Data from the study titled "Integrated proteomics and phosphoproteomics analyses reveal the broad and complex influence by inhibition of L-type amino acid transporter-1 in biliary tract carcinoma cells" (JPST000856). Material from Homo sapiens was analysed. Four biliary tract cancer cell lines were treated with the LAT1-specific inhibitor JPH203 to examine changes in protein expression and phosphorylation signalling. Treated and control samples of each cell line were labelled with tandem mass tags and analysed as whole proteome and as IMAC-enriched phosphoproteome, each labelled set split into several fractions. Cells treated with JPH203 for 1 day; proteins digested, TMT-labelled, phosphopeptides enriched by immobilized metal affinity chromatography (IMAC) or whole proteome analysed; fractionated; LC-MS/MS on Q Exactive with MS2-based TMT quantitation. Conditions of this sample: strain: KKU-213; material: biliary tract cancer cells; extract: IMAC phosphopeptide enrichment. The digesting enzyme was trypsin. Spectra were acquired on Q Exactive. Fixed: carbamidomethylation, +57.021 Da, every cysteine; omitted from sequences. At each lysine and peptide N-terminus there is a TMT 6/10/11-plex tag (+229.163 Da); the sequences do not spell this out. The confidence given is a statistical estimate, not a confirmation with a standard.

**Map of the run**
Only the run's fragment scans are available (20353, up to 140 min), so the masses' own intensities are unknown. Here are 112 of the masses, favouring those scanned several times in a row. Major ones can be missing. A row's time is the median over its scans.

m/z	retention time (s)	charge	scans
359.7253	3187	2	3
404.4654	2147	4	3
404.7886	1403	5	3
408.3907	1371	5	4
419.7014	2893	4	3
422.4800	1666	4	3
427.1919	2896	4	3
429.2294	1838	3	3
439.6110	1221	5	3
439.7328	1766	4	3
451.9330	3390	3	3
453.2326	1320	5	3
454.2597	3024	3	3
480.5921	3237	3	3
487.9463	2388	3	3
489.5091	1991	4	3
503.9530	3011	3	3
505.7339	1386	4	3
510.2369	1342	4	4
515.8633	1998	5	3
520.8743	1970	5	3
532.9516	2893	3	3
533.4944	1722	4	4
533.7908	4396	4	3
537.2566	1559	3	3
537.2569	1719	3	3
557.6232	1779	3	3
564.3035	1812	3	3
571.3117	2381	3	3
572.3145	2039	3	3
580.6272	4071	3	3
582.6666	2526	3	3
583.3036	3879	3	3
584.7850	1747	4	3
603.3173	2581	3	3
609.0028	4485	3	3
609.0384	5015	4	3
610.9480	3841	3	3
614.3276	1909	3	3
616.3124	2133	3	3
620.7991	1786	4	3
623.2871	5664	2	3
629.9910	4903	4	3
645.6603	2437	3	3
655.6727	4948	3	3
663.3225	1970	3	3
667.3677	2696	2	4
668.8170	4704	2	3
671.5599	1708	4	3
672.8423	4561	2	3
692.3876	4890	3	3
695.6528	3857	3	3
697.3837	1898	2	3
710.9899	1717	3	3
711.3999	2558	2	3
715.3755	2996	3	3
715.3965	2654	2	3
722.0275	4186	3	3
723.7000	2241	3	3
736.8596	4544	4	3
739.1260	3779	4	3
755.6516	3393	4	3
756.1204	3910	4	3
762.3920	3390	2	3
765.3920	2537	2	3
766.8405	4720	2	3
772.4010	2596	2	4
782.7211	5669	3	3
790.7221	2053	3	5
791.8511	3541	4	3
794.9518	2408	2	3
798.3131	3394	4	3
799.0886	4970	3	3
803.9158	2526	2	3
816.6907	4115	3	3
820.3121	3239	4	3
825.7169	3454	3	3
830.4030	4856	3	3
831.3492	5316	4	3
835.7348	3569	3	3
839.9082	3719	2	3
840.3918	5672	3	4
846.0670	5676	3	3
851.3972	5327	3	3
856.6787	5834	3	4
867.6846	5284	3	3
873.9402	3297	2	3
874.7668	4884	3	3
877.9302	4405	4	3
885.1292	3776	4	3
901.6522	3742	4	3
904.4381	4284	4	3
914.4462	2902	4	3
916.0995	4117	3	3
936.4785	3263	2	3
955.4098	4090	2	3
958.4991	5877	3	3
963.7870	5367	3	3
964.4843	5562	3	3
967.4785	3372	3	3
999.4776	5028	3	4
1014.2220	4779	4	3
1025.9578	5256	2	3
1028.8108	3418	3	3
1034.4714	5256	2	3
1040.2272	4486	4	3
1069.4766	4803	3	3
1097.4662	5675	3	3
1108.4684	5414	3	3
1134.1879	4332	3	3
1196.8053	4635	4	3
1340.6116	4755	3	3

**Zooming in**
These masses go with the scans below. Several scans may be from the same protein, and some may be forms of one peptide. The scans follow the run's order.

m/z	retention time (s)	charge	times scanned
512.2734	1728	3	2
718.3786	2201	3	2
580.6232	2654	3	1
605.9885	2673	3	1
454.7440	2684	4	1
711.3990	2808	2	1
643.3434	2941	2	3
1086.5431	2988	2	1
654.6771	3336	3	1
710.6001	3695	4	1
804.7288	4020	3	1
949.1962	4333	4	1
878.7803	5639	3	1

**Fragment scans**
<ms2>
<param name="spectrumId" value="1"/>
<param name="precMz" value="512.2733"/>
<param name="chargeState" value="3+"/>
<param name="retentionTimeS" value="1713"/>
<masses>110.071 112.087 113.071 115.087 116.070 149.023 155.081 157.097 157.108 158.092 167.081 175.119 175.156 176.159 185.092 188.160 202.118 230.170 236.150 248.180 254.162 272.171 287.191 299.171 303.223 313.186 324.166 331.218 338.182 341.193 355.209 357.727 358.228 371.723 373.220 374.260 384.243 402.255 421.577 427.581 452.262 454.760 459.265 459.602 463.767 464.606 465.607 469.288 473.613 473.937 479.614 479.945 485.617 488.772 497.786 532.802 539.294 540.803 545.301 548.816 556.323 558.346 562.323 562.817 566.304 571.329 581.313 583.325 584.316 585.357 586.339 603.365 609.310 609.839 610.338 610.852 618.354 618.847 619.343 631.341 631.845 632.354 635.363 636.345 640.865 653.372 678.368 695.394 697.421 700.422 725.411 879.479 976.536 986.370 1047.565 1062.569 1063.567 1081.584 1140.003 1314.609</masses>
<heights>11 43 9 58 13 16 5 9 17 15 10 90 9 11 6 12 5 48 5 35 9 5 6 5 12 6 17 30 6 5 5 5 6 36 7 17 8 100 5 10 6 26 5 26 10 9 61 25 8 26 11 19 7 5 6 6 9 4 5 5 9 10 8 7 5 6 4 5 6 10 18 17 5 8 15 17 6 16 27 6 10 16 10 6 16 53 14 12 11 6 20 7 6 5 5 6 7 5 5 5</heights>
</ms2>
Interpreted peaks: 175.119 = y1+ | 331.218 = b1+ | 402.255 = b2+ | 586.339 = b4+ | 371.723 = b5++ | 463.767 = b7++ | 157.108 = y1-H2O+ | 158.092 = y1-NH3+ | 695.394 = y6-H3PO4+ | 384.243 = b2-H2O+ | 725.411 = b5-NH3+ | 454.760 = b7-H2O++ | 303.223 = a1+ | 374.260 = a2+ | 558.346 = a4+ | 479.614 = prec-H3PO4+++ | 341.193 = internal PSR | 112.087 = immonium R-NH3 | 230.170 = whole tag | 479.945 = prec-H3PO4+++ iso1
Rank 1: TAPSRPSPT[+79.9663]RR (65%); else TAPSRPS[+79.9663]PTRR (35%)
Too few site-determining ions to place the modification firmly.

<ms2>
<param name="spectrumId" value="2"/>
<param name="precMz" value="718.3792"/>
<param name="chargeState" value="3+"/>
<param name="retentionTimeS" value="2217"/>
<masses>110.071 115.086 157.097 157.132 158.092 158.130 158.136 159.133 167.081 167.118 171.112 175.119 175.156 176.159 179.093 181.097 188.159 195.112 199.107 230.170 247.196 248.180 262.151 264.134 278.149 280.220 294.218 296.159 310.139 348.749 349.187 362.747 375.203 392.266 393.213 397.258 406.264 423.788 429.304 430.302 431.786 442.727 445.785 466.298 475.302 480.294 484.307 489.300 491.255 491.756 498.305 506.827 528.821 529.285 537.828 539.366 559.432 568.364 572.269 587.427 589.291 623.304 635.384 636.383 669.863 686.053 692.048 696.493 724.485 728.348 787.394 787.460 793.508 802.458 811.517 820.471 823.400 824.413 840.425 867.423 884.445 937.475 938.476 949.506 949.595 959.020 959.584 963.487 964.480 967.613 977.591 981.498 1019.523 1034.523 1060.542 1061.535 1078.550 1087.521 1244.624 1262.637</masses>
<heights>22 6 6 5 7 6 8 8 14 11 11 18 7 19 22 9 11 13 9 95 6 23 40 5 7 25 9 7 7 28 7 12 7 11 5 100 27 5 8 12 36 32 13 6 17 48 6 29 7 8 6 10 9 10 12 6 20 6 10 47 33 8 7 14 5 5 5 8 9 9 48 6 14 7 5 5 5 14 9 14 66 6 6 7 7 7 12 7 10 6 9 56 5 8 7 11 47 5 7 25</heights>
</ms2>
Interpreted peaks: 175.119 = y1+ | 262.151 = y2+ | 589.291 = y5+ | 787.394 = y7+ | 884.445 = y8+ | 442.727 = y8++ | 981.498 = y9+ | 491.255 = y9++ | 1078.550 = y10+ | 1262.637 = y12+ | 587.427 = b1+ | 294.218 = b1++ | 724.485 = b2+ | 362.747 = b2++ | 158.092 = y1-NH3+ | 572.269 = y5-NH3+ | 867.423 = y8-NH3+ | 963.487 = y9-H2O+ | 964.480 = y9-NH3+ | 1060.542 = y10-H2O+ | 1244.624 = y12-H2O+ | 623.304 = y12-NH3++ | 793.508 = b3-H3PO4+ | 397.258 = b3-H3PO4++ | 445.785 = b4-H3PO4++ | 977.591 = b5-H3PO4+ | 489.300 = b5-H3PO4++ | 529.285 = b5-H2O++ | 537.828 = b6-H3PO4++ | 937.475 = b13-H2O++ | 559.432 = a1+ | 696.493 = a2+ | 167.118 = internal PP-CO | 171.112 = internal PT-CO | 181.097 = internal PT-H2O | 195.112 = internal PP | 199.107 = internal PT | 278.149 = internal PPT-H2O | 296.159 = internal PPT | 393.213 = internal PPPT | 110.071 = immonium H | 230.170 = whole tag | 491.756 = y9++ iso1
Rank 1: KHS[+79.9663]PSPPPPTPTESR (90%); else KHSPS[+79.9663]PPPPTPTESR (10%)
Too few site-determining ions to place the modification firmly.

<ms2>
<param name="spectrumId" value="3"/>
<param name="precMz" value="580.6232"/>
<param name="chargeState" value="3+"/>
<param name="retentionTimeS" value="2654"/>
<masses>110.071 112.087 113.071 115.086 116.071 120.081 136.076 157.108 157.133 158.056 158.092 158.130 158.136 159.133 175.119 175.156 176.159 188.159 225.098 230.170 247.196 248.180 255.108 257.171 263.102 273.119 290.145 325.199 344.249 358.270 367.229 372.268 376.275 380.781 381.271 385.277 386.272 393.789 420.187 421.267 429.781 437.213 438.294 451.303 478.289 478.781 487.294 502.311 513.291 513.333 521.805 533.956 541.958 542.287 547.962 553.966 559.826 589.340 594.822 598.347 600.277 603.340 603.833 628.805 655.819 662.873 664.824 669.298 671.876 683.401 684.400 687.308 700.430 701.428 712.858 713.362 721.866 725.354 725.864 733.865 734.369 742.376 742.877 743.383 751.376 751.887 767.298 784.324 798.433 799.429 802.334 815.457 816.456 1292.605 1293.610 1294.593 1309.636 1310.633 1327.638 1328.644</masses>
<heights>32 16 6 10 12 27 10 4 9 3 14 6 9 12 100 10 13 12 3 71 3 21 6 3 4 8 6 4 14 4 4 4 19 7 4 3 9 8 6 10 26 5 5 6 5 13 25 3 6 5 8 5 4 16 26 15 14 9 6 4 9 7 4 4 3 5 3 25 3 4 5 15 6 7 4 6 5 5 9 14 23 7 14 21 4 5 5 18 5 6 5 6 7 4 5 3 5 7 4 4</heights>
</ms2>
Interpreted peaks: 175.119 = y1+ | 290.145 = y2+ | 437.213 = y3+ | 600.277 = y4+ | 386.272 = b1+ | 372.268 = b2++ | 429.781 = b3++ | 487.294 = b4++ | 725.864 = b7++ | 157.108 = y1-H2O+ | 158.092 = y1-NH3+ | 273.119 = y2-NH3+ | 420.187 = y3-NH3+ | 669.298 = y5-H3PO4+ | 784.324 = y6-H3PO4+ | 628.805 = y8-H3PO4++ | 421.267 = b3-NH3++ | 478.289 = b4-H2O++ | 478.781 = b4-NH3++ | 521.805 = b5-H3PO4++ | 603.340 = b6-H3PO4++ | 547.962 = prec-H3PO4+++ | 112.087 = immonium R-NH3 | 120.081 = immonium F | 136.076 = immonium Y | 230.170 = whole tag
Rank 1: RKDDS[+79.9663]YFDR (99%)

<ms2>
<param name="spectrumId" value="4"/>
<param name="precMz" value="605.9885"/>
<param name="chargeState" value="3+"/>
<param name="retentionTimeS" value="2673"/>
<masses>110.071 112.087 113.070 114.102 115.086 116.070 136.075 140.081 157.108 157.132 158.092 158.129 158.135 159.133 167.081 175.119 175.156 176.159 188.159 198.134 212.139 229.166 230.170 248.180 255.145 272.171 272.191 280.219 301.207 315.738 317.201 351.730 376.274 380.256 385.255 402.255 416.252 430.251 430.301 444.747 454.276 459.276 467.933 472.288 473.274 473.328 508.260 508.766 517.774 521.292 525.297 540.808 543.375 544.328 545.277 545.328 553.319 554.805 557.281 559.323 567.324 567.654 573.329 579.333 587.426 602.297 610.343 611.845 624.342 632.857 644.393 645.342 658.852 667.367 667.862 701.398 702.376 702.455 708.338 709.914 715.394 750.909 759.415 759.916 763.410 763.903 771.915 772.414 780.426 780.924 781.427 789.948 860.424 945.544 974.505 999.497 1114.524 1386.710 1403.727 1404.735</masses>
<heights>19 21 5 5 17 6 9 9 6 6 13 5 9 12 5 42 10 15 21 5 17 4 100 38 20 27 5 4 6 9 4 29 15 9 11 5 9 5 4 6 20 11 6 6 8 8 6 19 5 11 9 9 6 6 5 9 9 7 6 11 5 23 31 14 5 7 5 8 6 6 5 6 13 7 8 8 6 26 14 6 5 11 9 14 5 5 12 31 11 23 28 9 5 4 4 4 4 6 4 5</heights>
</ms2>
Interpreted peaks: 175.119 = y1+ | 272.171 = y2+ | 385.255 = y3+ | 587.426 = b1+ | 702.455 = b2+ | 351.730 = b2++ | 416.252 = b3++ | 945.544 = b4+ | 473.274 = b4++ | 554.805 = b5++ | 632.857 = b6++ | 157.108 = y1-H2O+ | 158.092 = y1-NH3+ | 255.145 = y2-NH3+ | 454.276 = y4-H3PO4+ | 508.766 = y8-H3PO4++ | 624.342 = b6-NH3++ | 667.367 = b7-H3PO4++ | 573.329 = prec-H3PO4+++ | 112.087 = immonium R-NH3 | 136.075 = immonium Y | 230.170 = whole tag
Rank 1: KDENYRS[+79.9663]LPR (99%)

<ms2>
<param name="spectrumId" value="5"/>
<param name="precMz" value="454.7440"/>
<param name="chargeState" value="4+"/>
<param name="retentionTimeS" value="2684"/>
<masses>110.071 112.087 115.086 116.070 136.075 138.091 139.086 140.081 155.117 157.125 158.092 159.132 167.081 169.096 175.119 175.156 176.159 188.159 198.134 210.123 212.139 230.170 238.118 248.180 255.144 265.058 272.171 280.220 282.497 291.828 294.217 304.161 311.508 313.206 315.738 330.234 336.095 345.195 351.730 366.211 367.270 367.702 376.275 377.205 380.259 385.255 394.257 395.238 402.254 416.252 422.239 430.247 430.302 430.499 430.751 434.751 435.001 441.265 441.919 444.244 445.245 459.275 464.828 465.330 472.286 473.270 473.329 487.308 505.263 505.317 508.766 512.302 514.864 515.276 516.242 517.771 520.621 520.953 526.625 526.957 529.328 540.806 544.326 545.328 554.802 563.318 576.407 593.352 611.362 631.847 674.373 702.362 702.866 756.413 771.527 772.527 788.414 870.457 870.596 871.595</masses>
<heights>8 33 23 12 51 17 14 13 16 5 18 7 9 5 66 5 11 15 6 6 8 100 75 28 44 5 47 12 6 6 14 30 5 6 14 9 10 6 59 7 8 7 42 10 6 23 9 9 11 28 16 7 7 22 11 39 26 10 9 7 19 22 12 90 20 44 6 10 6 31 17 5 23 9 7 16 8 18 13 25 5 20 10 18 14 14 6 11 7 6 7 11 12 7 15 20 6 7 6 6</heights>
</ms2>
Same neutral mass as scan 4, at another charge and at about the same time. The peaks in common include scan 4's b2++, b3++, b4++, b5++, y1+, y2+ and y3+.
Interpreted peaks: 175.119 = y1+ | 272.171 = y2+ | 385.255 = y3+ | 294.217 = b1++ | 351.730 = b2++ | 416.252 = b3++ | 473.270 = b4++ | 554.802 = b5++ | 422.239 = b6+++ | 158.092 = y1-NH3+ | 255.144 = y2-NH3+ | 444.244 = y7-H3PO4++ | 508.766 = y8-H3PO4++ | 430.247 = prec-H3PO4++++ | 112.087 = immonium R-NH3 | 136.075 = immonium Y | 230.170 = whole tag
Rank 1: KDENYRS[+79.9663]LPR (90%); else KDENY[+79.9663]RSLPR (10%)
Too few site-determining ions to place the modification firmly.

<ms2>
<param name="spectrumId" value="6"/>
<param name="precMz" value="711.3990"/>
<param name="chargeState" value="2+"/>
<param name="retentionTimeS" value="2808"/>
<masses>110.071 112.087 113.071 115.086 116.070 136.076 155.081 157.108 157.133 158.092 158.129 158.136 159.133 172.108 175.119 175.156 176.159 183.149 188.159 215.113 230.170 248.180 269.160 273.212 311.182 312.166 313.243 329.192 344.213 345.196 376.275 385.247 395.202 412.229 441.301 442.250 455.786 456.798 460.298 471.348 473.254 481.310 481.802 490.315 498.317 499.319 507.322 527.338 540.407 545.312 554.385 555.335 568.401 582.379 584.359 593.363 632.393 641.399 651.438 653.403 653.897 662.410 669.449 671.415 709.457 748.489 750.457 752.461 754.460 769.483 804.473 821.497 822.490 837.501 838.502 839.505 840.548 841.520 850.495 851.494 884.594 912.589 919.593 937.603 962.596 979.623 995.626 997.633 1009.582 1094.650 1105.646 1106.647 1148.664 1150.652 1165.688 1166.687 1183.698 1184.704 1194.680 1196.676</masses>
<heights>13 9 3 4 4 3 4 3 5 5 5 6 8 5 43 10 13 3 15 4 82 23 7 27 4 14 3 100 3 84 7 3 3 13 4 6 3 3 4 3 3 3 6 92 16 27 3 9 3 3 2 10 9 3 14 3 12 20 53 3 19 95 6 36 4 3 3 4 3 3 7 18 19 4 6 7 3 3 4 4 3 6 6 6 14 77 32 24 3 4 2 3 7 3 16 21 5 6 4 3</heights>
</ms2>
Interpreted peaks: 175.119 = y1+ | 329.192 = y3+ | 345.196 = b1+ | 442.250 = b2+ | 555.335 = b3+ | 912.589 = b4+ | 456.798 = b4++ | 157.108 = y1-H2O+ | 158.092 = y1-NH3+ | 215.113 = y2-NH3+ | 311.182 = y3-H2O+ | 312.166 = y3-NH3+ | 412.229 = y4-H3PO4+ | 769.483 = y5-H3PO4+ | 385.247 = y5-H3PO4++ | 979.623 = y7-H3PO4+ | 490.315 = y7-H3PO4++ | 995.626 = b5-H3PO4+ | 498.317 = b5-H3PO4++ | 527.338 = a3+ | 884.594 = a4+ | 662.410 = prec-H3PO4++ | 155.081 = internal PG | 471.348 = internal LK | 568.401 = internal PLK | 112.087 = immonium R-NH3 | 230.170 = whole tag
Rank 1: DPLKT[+79.9663]PGR (99%)

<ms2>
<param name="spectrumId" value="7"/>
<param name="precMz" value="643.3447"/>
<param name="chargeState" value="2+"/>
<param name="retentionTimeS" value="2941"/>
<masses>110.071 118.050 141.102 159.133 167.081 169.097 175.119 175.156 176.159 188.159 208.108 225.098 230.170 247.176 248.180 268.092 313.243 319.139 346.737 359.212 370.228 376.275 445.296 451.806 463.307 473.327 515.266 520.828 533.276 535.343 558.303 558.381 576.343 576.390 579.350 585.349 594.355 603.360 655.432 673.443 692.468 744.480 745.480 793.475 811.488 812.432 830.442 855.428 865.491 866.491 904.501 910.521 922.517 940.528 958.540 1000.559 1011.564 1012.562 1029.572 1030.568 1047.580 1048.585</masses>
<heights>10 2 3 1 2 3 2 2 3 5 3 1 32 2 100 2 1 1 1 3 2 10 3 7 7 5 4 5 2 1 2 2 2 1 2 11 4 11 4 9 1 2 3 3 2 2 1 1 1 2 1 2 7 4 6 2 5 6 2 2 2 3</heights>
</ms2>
Interpreted peaks: 376.275 = y1+ | 463.307 = y2+ | 576.390 = y3+ | 673.443 = y4+ | 359.212 = b1+ | 445.296 = y2-H2O+ | 558.381 = y3-H2O+ | 655.432 = y4-H2O+ | 515.266 = b3-H3PO4+ | 812.432 = b6-H3PO4+ | 594.355 = prec-H3PO4++ | 230.170 = whole tag
Rank 1: ES[+79.9663]SPLSK (25%); else ESS[+79.9663]LPSK (15%); else ESSLPS[+79.9663]K (15%); else ES[+79.9663]SLPSK (15%)

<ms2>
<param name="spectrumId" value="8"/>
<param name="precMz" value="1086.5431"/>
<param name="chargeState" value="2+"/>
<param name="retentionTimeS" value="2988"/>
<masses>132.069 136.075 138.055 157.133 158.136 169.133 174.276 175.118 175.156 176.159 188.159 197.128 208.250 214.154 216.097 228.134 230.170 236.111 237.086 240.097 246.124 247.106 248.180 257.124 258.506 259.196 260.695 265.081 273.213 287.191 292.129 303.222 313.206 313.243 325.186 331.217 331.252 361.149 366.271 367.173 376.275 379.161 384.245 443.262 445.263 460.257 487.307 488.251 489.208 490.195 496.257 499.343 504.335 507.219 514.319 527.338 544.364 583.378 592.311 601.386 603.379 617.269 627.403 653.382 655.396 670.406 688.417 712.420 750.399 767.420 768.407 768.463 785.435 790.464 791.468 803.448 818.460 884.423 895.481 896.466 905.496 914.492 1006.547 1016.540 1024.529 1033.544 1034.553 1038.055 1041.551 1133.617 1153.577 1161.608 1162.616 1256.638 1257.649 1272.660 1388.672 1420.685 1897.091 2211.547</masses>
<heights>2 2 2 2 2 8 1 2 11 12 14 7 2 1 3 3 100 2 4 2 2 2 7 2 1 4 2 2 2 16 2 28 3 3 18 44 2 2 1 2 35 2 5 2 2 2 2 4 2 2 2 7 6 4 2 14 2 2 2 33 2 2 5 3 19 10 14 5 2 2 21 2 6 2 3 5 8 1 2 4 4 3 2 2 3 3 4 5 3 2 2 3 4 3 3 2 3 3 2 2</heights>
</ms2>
Interpreted peaks: none made
Rank 1: none found

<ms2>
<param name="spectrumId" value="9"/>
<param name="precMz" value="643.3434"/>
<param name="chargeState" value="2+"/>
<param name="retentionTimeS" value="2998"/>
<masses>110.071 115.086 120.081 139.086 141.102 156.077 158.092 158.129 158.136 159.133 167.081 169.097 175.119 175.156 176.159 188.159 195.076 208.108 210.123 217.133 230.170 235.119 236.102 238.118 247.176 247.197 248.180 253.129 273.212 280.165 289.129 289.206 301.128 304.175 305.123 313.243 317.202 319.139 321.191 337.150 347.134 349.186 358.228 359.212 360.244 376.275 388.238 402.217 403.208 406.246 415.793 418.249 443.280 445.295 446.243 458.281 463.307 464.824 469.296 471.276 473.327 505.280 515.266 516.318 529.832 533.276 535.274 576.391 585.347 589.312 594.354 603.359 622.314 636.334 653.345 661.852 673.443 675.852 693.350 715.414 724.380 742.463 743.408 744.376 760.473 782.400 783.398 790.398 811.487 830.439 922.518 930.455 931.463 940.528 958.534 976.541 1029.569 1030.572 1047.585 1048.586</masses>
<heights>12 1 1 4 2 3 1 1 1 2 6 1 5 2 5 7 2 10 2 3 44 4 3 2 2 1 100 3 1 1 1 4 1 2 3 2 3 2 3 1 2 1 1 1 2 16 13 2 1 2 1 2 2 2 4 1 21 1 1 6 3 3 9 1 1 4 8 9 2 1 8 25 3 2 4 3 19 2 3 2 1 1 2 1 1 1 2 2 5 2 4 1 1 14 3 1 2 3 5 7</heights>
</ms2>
Interpreted peaks: 376.275 = y1+ | 463.307 = y2+ | 673.443 = y4+ | 359.212 = b1+ | 446.243 = b2+ | 445.295 = y2-H2O+ | 742.463 = y5-H3PO4+ | 515.266 = b3-H3PO4+ | 418.249 = a2+ | 594.354 = prec-H3PO4++ | 230.170 = whole tag
Rank 1: ESS[+79.9663]LPSK (60%); else ESSLPS[+79.9663]K (30%); else ES[+79.9663]SLPSK (5%)
Too few site-determining ions to place the modification firmly.

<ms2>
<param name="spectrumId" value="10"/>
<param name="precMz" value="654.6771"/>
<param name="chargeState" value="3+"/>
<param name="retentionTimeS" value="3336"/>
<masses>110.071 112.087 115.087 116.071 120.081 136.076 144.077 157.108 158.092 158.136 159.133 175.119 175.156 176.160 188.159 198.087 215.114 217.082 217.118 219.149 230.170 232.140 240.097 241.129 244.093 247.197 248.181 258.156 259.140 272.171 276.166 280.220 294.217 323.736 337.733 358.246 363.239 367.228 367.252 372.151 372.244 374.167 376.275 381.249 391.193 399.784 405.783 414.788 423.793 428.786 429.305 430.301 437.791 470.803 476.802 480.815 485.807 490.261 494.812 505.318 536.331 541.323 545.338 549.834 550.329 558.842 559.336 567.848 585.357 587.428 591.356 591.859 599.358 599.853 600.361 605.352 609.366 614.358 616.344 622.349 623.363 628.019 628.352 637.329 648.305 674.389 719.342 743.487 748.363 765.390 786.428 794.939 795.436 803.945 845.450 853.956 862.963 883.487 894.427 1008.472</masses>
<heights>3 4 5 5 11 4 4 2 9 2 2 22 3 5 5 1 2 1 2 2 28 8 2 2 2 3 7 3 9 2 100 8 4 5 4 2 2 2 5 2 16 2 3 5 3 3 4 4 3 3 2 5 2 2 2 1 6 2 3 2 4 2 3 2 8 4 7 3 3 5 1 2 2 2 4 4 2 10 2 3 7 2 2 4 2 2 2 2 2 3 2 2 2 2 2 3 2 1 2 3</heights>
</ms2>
Interpreted peaks: 175.119 = y1+ | 276.166 = y2+ | 391.193 = y3+ | 490.261 = y4+ | 637.329 = y5+ | 765.390 = y6+ | 894.427 = y7+ | 1008.472 = y8+ | 587.428 = b1+ | 294.217 = b1++ | 337.733 = b2++ | 157.108 = y1-H2O+ | 158.092 = y1-NH3+ | 258.156 = y2-H2O+ | 259.140 = y2-NH3+ | 374.167 = y3-NH3+ | 748.363 = y6-NH3+ | 743.487 = b3-H3PO4+ | 372.244 = b3-H3PO4++ | 428.786 = b4-H3PO4++ | 485.807 = b5-H3PO4++ | 550.329 = b6-H3PO4++ | 614.358 = b7-H3PO4++ | 794.939 = b10-H3PO4++ | 217.082 = internal DT | 244.093 = internal NE | 372.151 = internal NEQ | 112.087 = immonium R-NH3 | 120.081 = immonium F | 230.170 = whole tag | 795.436 = b10-H3PO4++ iso1
Rank 1: KSS[+79.9663]INEQFVDTR (95%)

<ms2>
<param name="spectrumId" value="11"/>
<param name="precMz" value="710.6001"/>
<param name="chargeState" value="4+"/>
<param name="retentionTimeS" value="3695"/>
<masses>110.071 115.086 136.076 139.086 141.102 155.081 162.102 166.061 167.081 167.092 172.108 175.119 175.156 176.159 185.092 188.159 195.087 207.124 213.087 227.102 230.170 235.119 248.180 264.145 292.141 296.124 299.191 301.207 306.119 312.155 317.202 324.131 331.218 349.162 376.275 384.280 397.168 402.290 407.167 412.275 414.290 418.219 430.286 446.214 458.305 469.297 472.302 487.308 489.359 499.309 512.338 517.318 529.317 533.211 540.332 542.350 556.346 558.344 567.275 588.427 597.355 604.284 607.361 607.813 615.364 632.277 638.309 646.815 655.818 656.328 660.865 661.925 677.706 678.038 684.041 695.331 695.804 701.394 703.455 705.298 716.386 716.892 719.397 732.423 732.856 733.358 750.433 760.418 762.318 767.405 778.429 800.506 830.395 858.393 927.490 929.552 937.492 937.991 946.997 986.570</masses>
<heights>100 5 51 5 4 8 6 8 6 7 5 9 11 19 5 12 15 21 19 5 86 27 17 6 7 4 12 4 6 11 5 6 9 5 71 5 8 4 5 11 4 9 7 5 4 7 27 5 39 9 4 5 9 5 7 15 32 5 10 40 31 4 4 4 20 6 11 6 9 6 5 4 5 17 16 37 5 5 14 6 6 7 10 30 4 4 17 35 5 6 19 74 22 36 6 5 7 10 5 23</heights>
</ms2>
Interpreted peaks: 376.275 = y1+ | 489.359 = y2+ | 588.427 = y3+ | 703.455 = y4+ | 800.506 = y5+ | 929.552 = y6+ | 986.570 = y7+ | 716.386 = y12++ | 317.202 = b1+ | 430.286 = b2+ | 487.308 = b3+ | 558.344 = b4+ | 615.364 = b5+ | 778.429 = b6+ | 412.275 = b2-H2O+ | 469.297 = b3-H2O+ | 540.332 = b4-H2O+ | 597.355 = b5-H2O+ | 760.418 = b6-H2O+ | 655.818 = b12-H3PO4++ | 695.804 = b12-H2O++ | 732.856 = b14-H3PO4++ | 402.290 = a2+ | 750.433 = a6+ | 155.081 = internal PG | 167.092 = internal HG-CO | 185.092 = internal PD-CO | 195.087 = internal HG | 207.124 = internal PH-CO | 213.087 = internal PD | 227.102 = internal EP | 235.119 = internal PH | 292.141 = internal PHG | 306.119 = internal HGE-H2O | 312.155 = internal PDV | 324.131 = internal HGE | 349.162 = internal GPGH | 407.167 = internal PHGN[+0.9840] | 446.214 = internal PGPGH | 110.071 = immonium H | 136.076 = immonium Y | 230.170 = whole tag | 716.892 = y12++ iso1 | 733.358 = b14-H3PO4++ iso1
Rank 1: SLGAGYPHGN[+0.9840]GS[+79.9663]PGPGHGEPDVLK (85%)

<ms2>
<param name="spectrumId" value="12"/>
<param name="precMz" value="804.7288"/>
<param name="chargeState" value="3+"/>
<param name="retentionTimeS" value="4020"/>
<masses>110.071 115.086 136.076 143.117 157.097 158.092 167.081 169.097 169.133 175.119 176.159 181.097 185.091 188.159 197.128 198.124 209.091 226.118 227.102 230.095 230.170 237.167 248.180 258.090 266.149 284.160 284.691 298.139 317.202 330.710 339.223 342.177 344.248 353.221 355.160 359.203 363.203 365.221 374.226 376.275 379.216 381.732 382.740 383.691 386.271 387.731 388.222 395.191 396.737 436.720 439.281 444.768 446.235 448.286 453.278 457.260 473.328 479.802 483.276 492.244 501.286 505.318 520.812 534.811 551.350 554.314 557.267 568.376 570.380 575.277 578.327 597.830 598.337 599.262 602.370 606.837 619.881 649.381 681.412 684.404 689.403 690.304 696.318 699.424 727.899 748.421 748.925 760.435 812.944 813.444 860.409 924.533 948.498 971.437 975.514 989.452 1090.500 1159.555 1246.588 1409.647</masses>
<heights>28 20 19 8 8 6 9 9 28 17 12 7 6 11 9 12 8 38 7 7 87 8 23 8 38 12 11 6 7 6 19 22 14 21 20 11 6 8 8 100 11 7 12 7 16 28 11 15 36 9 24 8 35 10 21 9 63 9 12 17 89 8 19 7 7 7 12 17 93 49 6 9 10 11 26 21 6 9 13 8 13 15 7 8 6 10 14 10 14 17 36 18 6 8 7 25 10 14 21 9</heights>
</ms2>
Interpreted peaks: 175.119 = y1+ | 359.203 = y3+ | 446.235 = y4+ | 575.277 = y5+ | 690.304 = y6+ | 860.409 = y8+ | 989.452 = y9+ | 1159.555 = y11+ | 1246.588 = y12+ | 1409.647 = y13+ | 386.271 = b1+ | 158.092 = y1-NH3+ | 342.177 = y3-NH3+ | 557.267 = y5-H2O+ | 971.437 = y9-H2O+ | 696.318 = y13-H2O++ | 568.376 = b3-H3PO4+ | 284.691 = b3-H3PO4++ | 353.221 = b4-H3PO4++ | 396.737 = b5-H3PO4++ | 436.720 = b5-H2O++ | 453.278 = b6-H3PO4++ | 534.811 = b7-H3PO4++ | 578.327 = b8-H3PO4++ | 606.837 = b9-H3PO4++ | 727.899 = b11-H3PO4++ | 110.071 = immonium H | 136.076 = immonium Y | 230.170 = whole tag
Rank 1: RIS[+79.9663]HSLYSGIEGLDESPSR (98%)

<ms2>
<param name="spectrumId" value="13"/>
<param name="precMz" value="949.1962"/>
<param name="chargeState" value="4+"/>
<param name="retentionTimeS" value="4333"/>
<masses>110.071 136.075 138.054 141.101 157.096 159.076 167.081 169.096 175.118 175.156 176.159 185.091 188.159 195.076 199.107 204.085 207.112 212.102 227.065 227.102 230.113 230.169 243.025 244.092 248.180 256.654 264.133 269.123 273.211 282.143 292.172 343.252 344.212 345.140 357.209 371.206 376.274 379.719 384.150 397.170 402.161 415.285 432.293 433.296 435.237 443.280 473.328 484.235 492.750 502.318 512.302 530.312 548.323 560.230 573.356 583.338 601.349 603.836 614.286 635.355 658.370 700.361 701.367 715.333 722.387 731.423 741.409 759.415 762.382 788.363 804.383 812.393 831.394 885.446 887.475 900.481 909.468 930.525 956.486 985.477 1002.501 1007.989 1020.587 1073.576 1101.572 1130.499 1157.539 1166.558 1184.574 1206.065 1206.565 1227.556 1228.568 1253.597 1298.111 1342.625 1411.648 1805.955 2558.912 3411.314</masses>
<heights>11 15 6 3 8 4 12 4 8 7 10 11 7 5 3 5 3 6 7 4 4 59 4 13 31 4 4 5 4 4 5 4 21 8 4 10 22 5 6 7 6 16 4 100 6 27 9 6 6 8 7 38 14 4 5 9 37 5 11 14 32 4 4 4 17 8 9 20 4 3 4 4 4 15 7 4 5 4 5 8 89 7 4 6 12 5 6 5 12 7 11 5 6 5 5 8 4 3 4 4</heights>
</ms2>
Interpreted peaks: 376.274 = y1+ | 433.296 = y2+ | 548.323 = y3+ | 635.355 = y4+ | 722.387 = y5+ | 885.446 = y6+ | 956.486 = y7+ | 1184.574 = y9+ | 344.212 = b1+ | 443.280 = b2+ | 530.312 = b3+ | 601.349 = b4+ | 658.370 = b5+ | 759.415 = b6+ | 887.475 = b7+ | 1002.501 = b8+ | 1101.572 = b9+ | 1166.558 = y9-H2O+ | 1253.597 = y10-H2O+ | 812.393 = y13-H2O++ | 1007.989 = y16-H2O++ | 1157.539 = y19-H3PO4++ | 1206.065 = y20-H3PO4++ | 1298.111 = y22-H3PO4++ | 512.302 = b3-H2O+ | 583.338 = b4-H2O+ | 741.409 = b6-H2O+ | 985.477 = b8-NH3+ | 415.285 = a2+ | 502.318 = a3+ | 573.356 = a4+ | 731.423 = a6+ | 1073.576 = a9+ | 157.096 = internal PS-CO | 159.076 = internal SA | 167.081 = internal PS-H2O | 185.091 = internal PS | 212.102 = internal TQ-H2O | 230.113 = internal TQ | 244.092 = internal QD | 264.133 = internal PSP-H2O | 282.143 = internal PSP | 345.140 = internal TQD | 402.161 = internal GTQD | 136.075 = immonium Y | 230.169 = whole tag | 1206.565 = y20-H3PO4++ iso1
Rank 1: NVSAGTQDVPSPPS[+79.9663]DYVERVDSPMAYSSN[+0.9840]GK (90%)

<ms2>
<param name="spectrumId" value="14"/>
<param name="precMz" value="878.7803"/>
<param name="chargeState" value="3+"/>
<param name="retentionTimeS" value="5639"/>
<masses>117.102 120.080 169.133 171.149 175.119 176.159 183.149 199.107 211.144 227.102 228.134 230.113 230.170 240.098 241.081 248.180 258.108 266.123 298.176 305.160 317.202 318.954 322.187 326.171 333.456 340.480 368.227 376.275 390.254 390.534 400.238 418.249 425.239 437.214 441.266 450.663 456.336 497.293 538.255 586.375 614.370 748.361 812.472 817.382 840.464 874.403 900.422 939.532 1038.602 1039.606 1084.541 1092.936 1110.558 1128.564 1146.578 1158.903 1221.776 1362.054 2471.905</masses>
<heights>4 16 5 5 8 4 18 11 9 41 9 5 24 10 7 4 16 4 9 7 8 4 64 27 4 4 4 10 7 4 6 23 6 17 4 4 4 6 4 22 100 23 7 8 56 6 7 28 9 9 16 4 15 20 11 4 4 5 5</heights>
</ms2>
Interpreted peaks: 175.119 = y1+ | 322.187 = y2+ | 437.214 = y3+ | 748.361 = y6+ | 317.202 = b1+ | 418.249 = b2+ | 614.370 = b4+ | 840.464 = b6+ | 939.532 = b7+ | 1038.602 = b8+ | 305.160 = y2-NH3+ | 817.382 = y7-H3PO4+ | 1128.564 = y10-H3PO4+ | 400.238 = b2-H2O+ | 497.293 = b3-H2O+ | 390.254 = a2+ | 586.375 = a4+ | 812.472 = a6+ | 183.149 = internal LP-CO | 199.107 = internal TP | 211.144 = internal LP | 227.102 = internal PE | 228.134 = internal VQ | 230.113 = internal QE-CO | 240.098 = internal QE-H2O | 258.108 = internal QE | 298.176 = internal TPV | 326.171 = internal VPE | 425.239 = internal VPEV | 120.080 = immonium F | 230.170 = whole tag | 1039.606 = b8+ iso1
Rank 1: STPVPEVVQELPLTS[+79.9663]PVDDFR (95%)

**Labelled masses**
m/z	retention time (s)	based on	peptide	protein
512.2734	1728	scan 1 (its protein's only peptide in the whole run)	TAPSRPSPT[+79.9663]RR (site uncertain)	NCOA5 (rests on one peptide)
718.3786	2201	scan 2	KHS[+79.9663]PSPPPPTPTESR (site uncertain)	SMARCC1
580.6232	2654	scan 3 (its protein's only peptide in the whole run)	RKDDS[+79.9663]YFDR	NCOA5 (rests on one peptide)
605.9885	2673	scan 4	KDENYRS[+79.9663]LPR	PARD3
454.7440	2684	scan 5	KDENYRS[+79.9663]LPR (site uncertain)	PARD3
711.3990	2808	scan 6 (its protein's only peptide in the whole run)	DPLKT[+79.9663]PGR	AAAS (rests on one peptide)
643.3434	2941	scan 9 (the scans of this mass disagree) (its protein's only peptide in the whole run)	ESS[+79.9663]LPSK (site uncertain)	ERLIN1 (rests on one peptide)
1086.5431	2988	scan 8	unknown	-
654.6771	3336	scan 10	KSS[+79.9663]INEQFVDTR	FRMD4B
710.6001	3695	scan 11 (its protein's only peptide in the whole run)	SLGAGYPHGN[+0.9840]GS[+79.9663]PGPGHGEPDVLK	TMEM40 (rests on one peptide)
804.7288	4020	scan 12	RIS[+79.9663]HSLYSGIEGLDESPSR	PARD3
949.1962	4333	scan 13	NVSAGTQDVPSPPS[+79.9663]DYVERVDSPMAYSSN[+0.9840]GK	OCLN
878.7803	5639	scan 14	STPVPEVVQELPLTS[+79.9663]PVDDFR	OCLN

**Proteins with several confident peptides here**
- Scans 1 and 3: 2 peptides of Nuclear receptor coactivator 5 (NCOA5, Q9HCD5). These scans cover residues 3-13 and 139-147 of its 579 residues.
- Scans 4, 5 and 12: 2 peptides of Partitioning defective 3 homolog (PARD3, Q8TEW0). These scans cover residues 195-204 and 713-731 of its 1356 residues.
- Scans 13 and 14: 2 peptides of Occludin (OCLN, Q16625). These scans cover residues 300-330 and 344-364 of its 522 residues.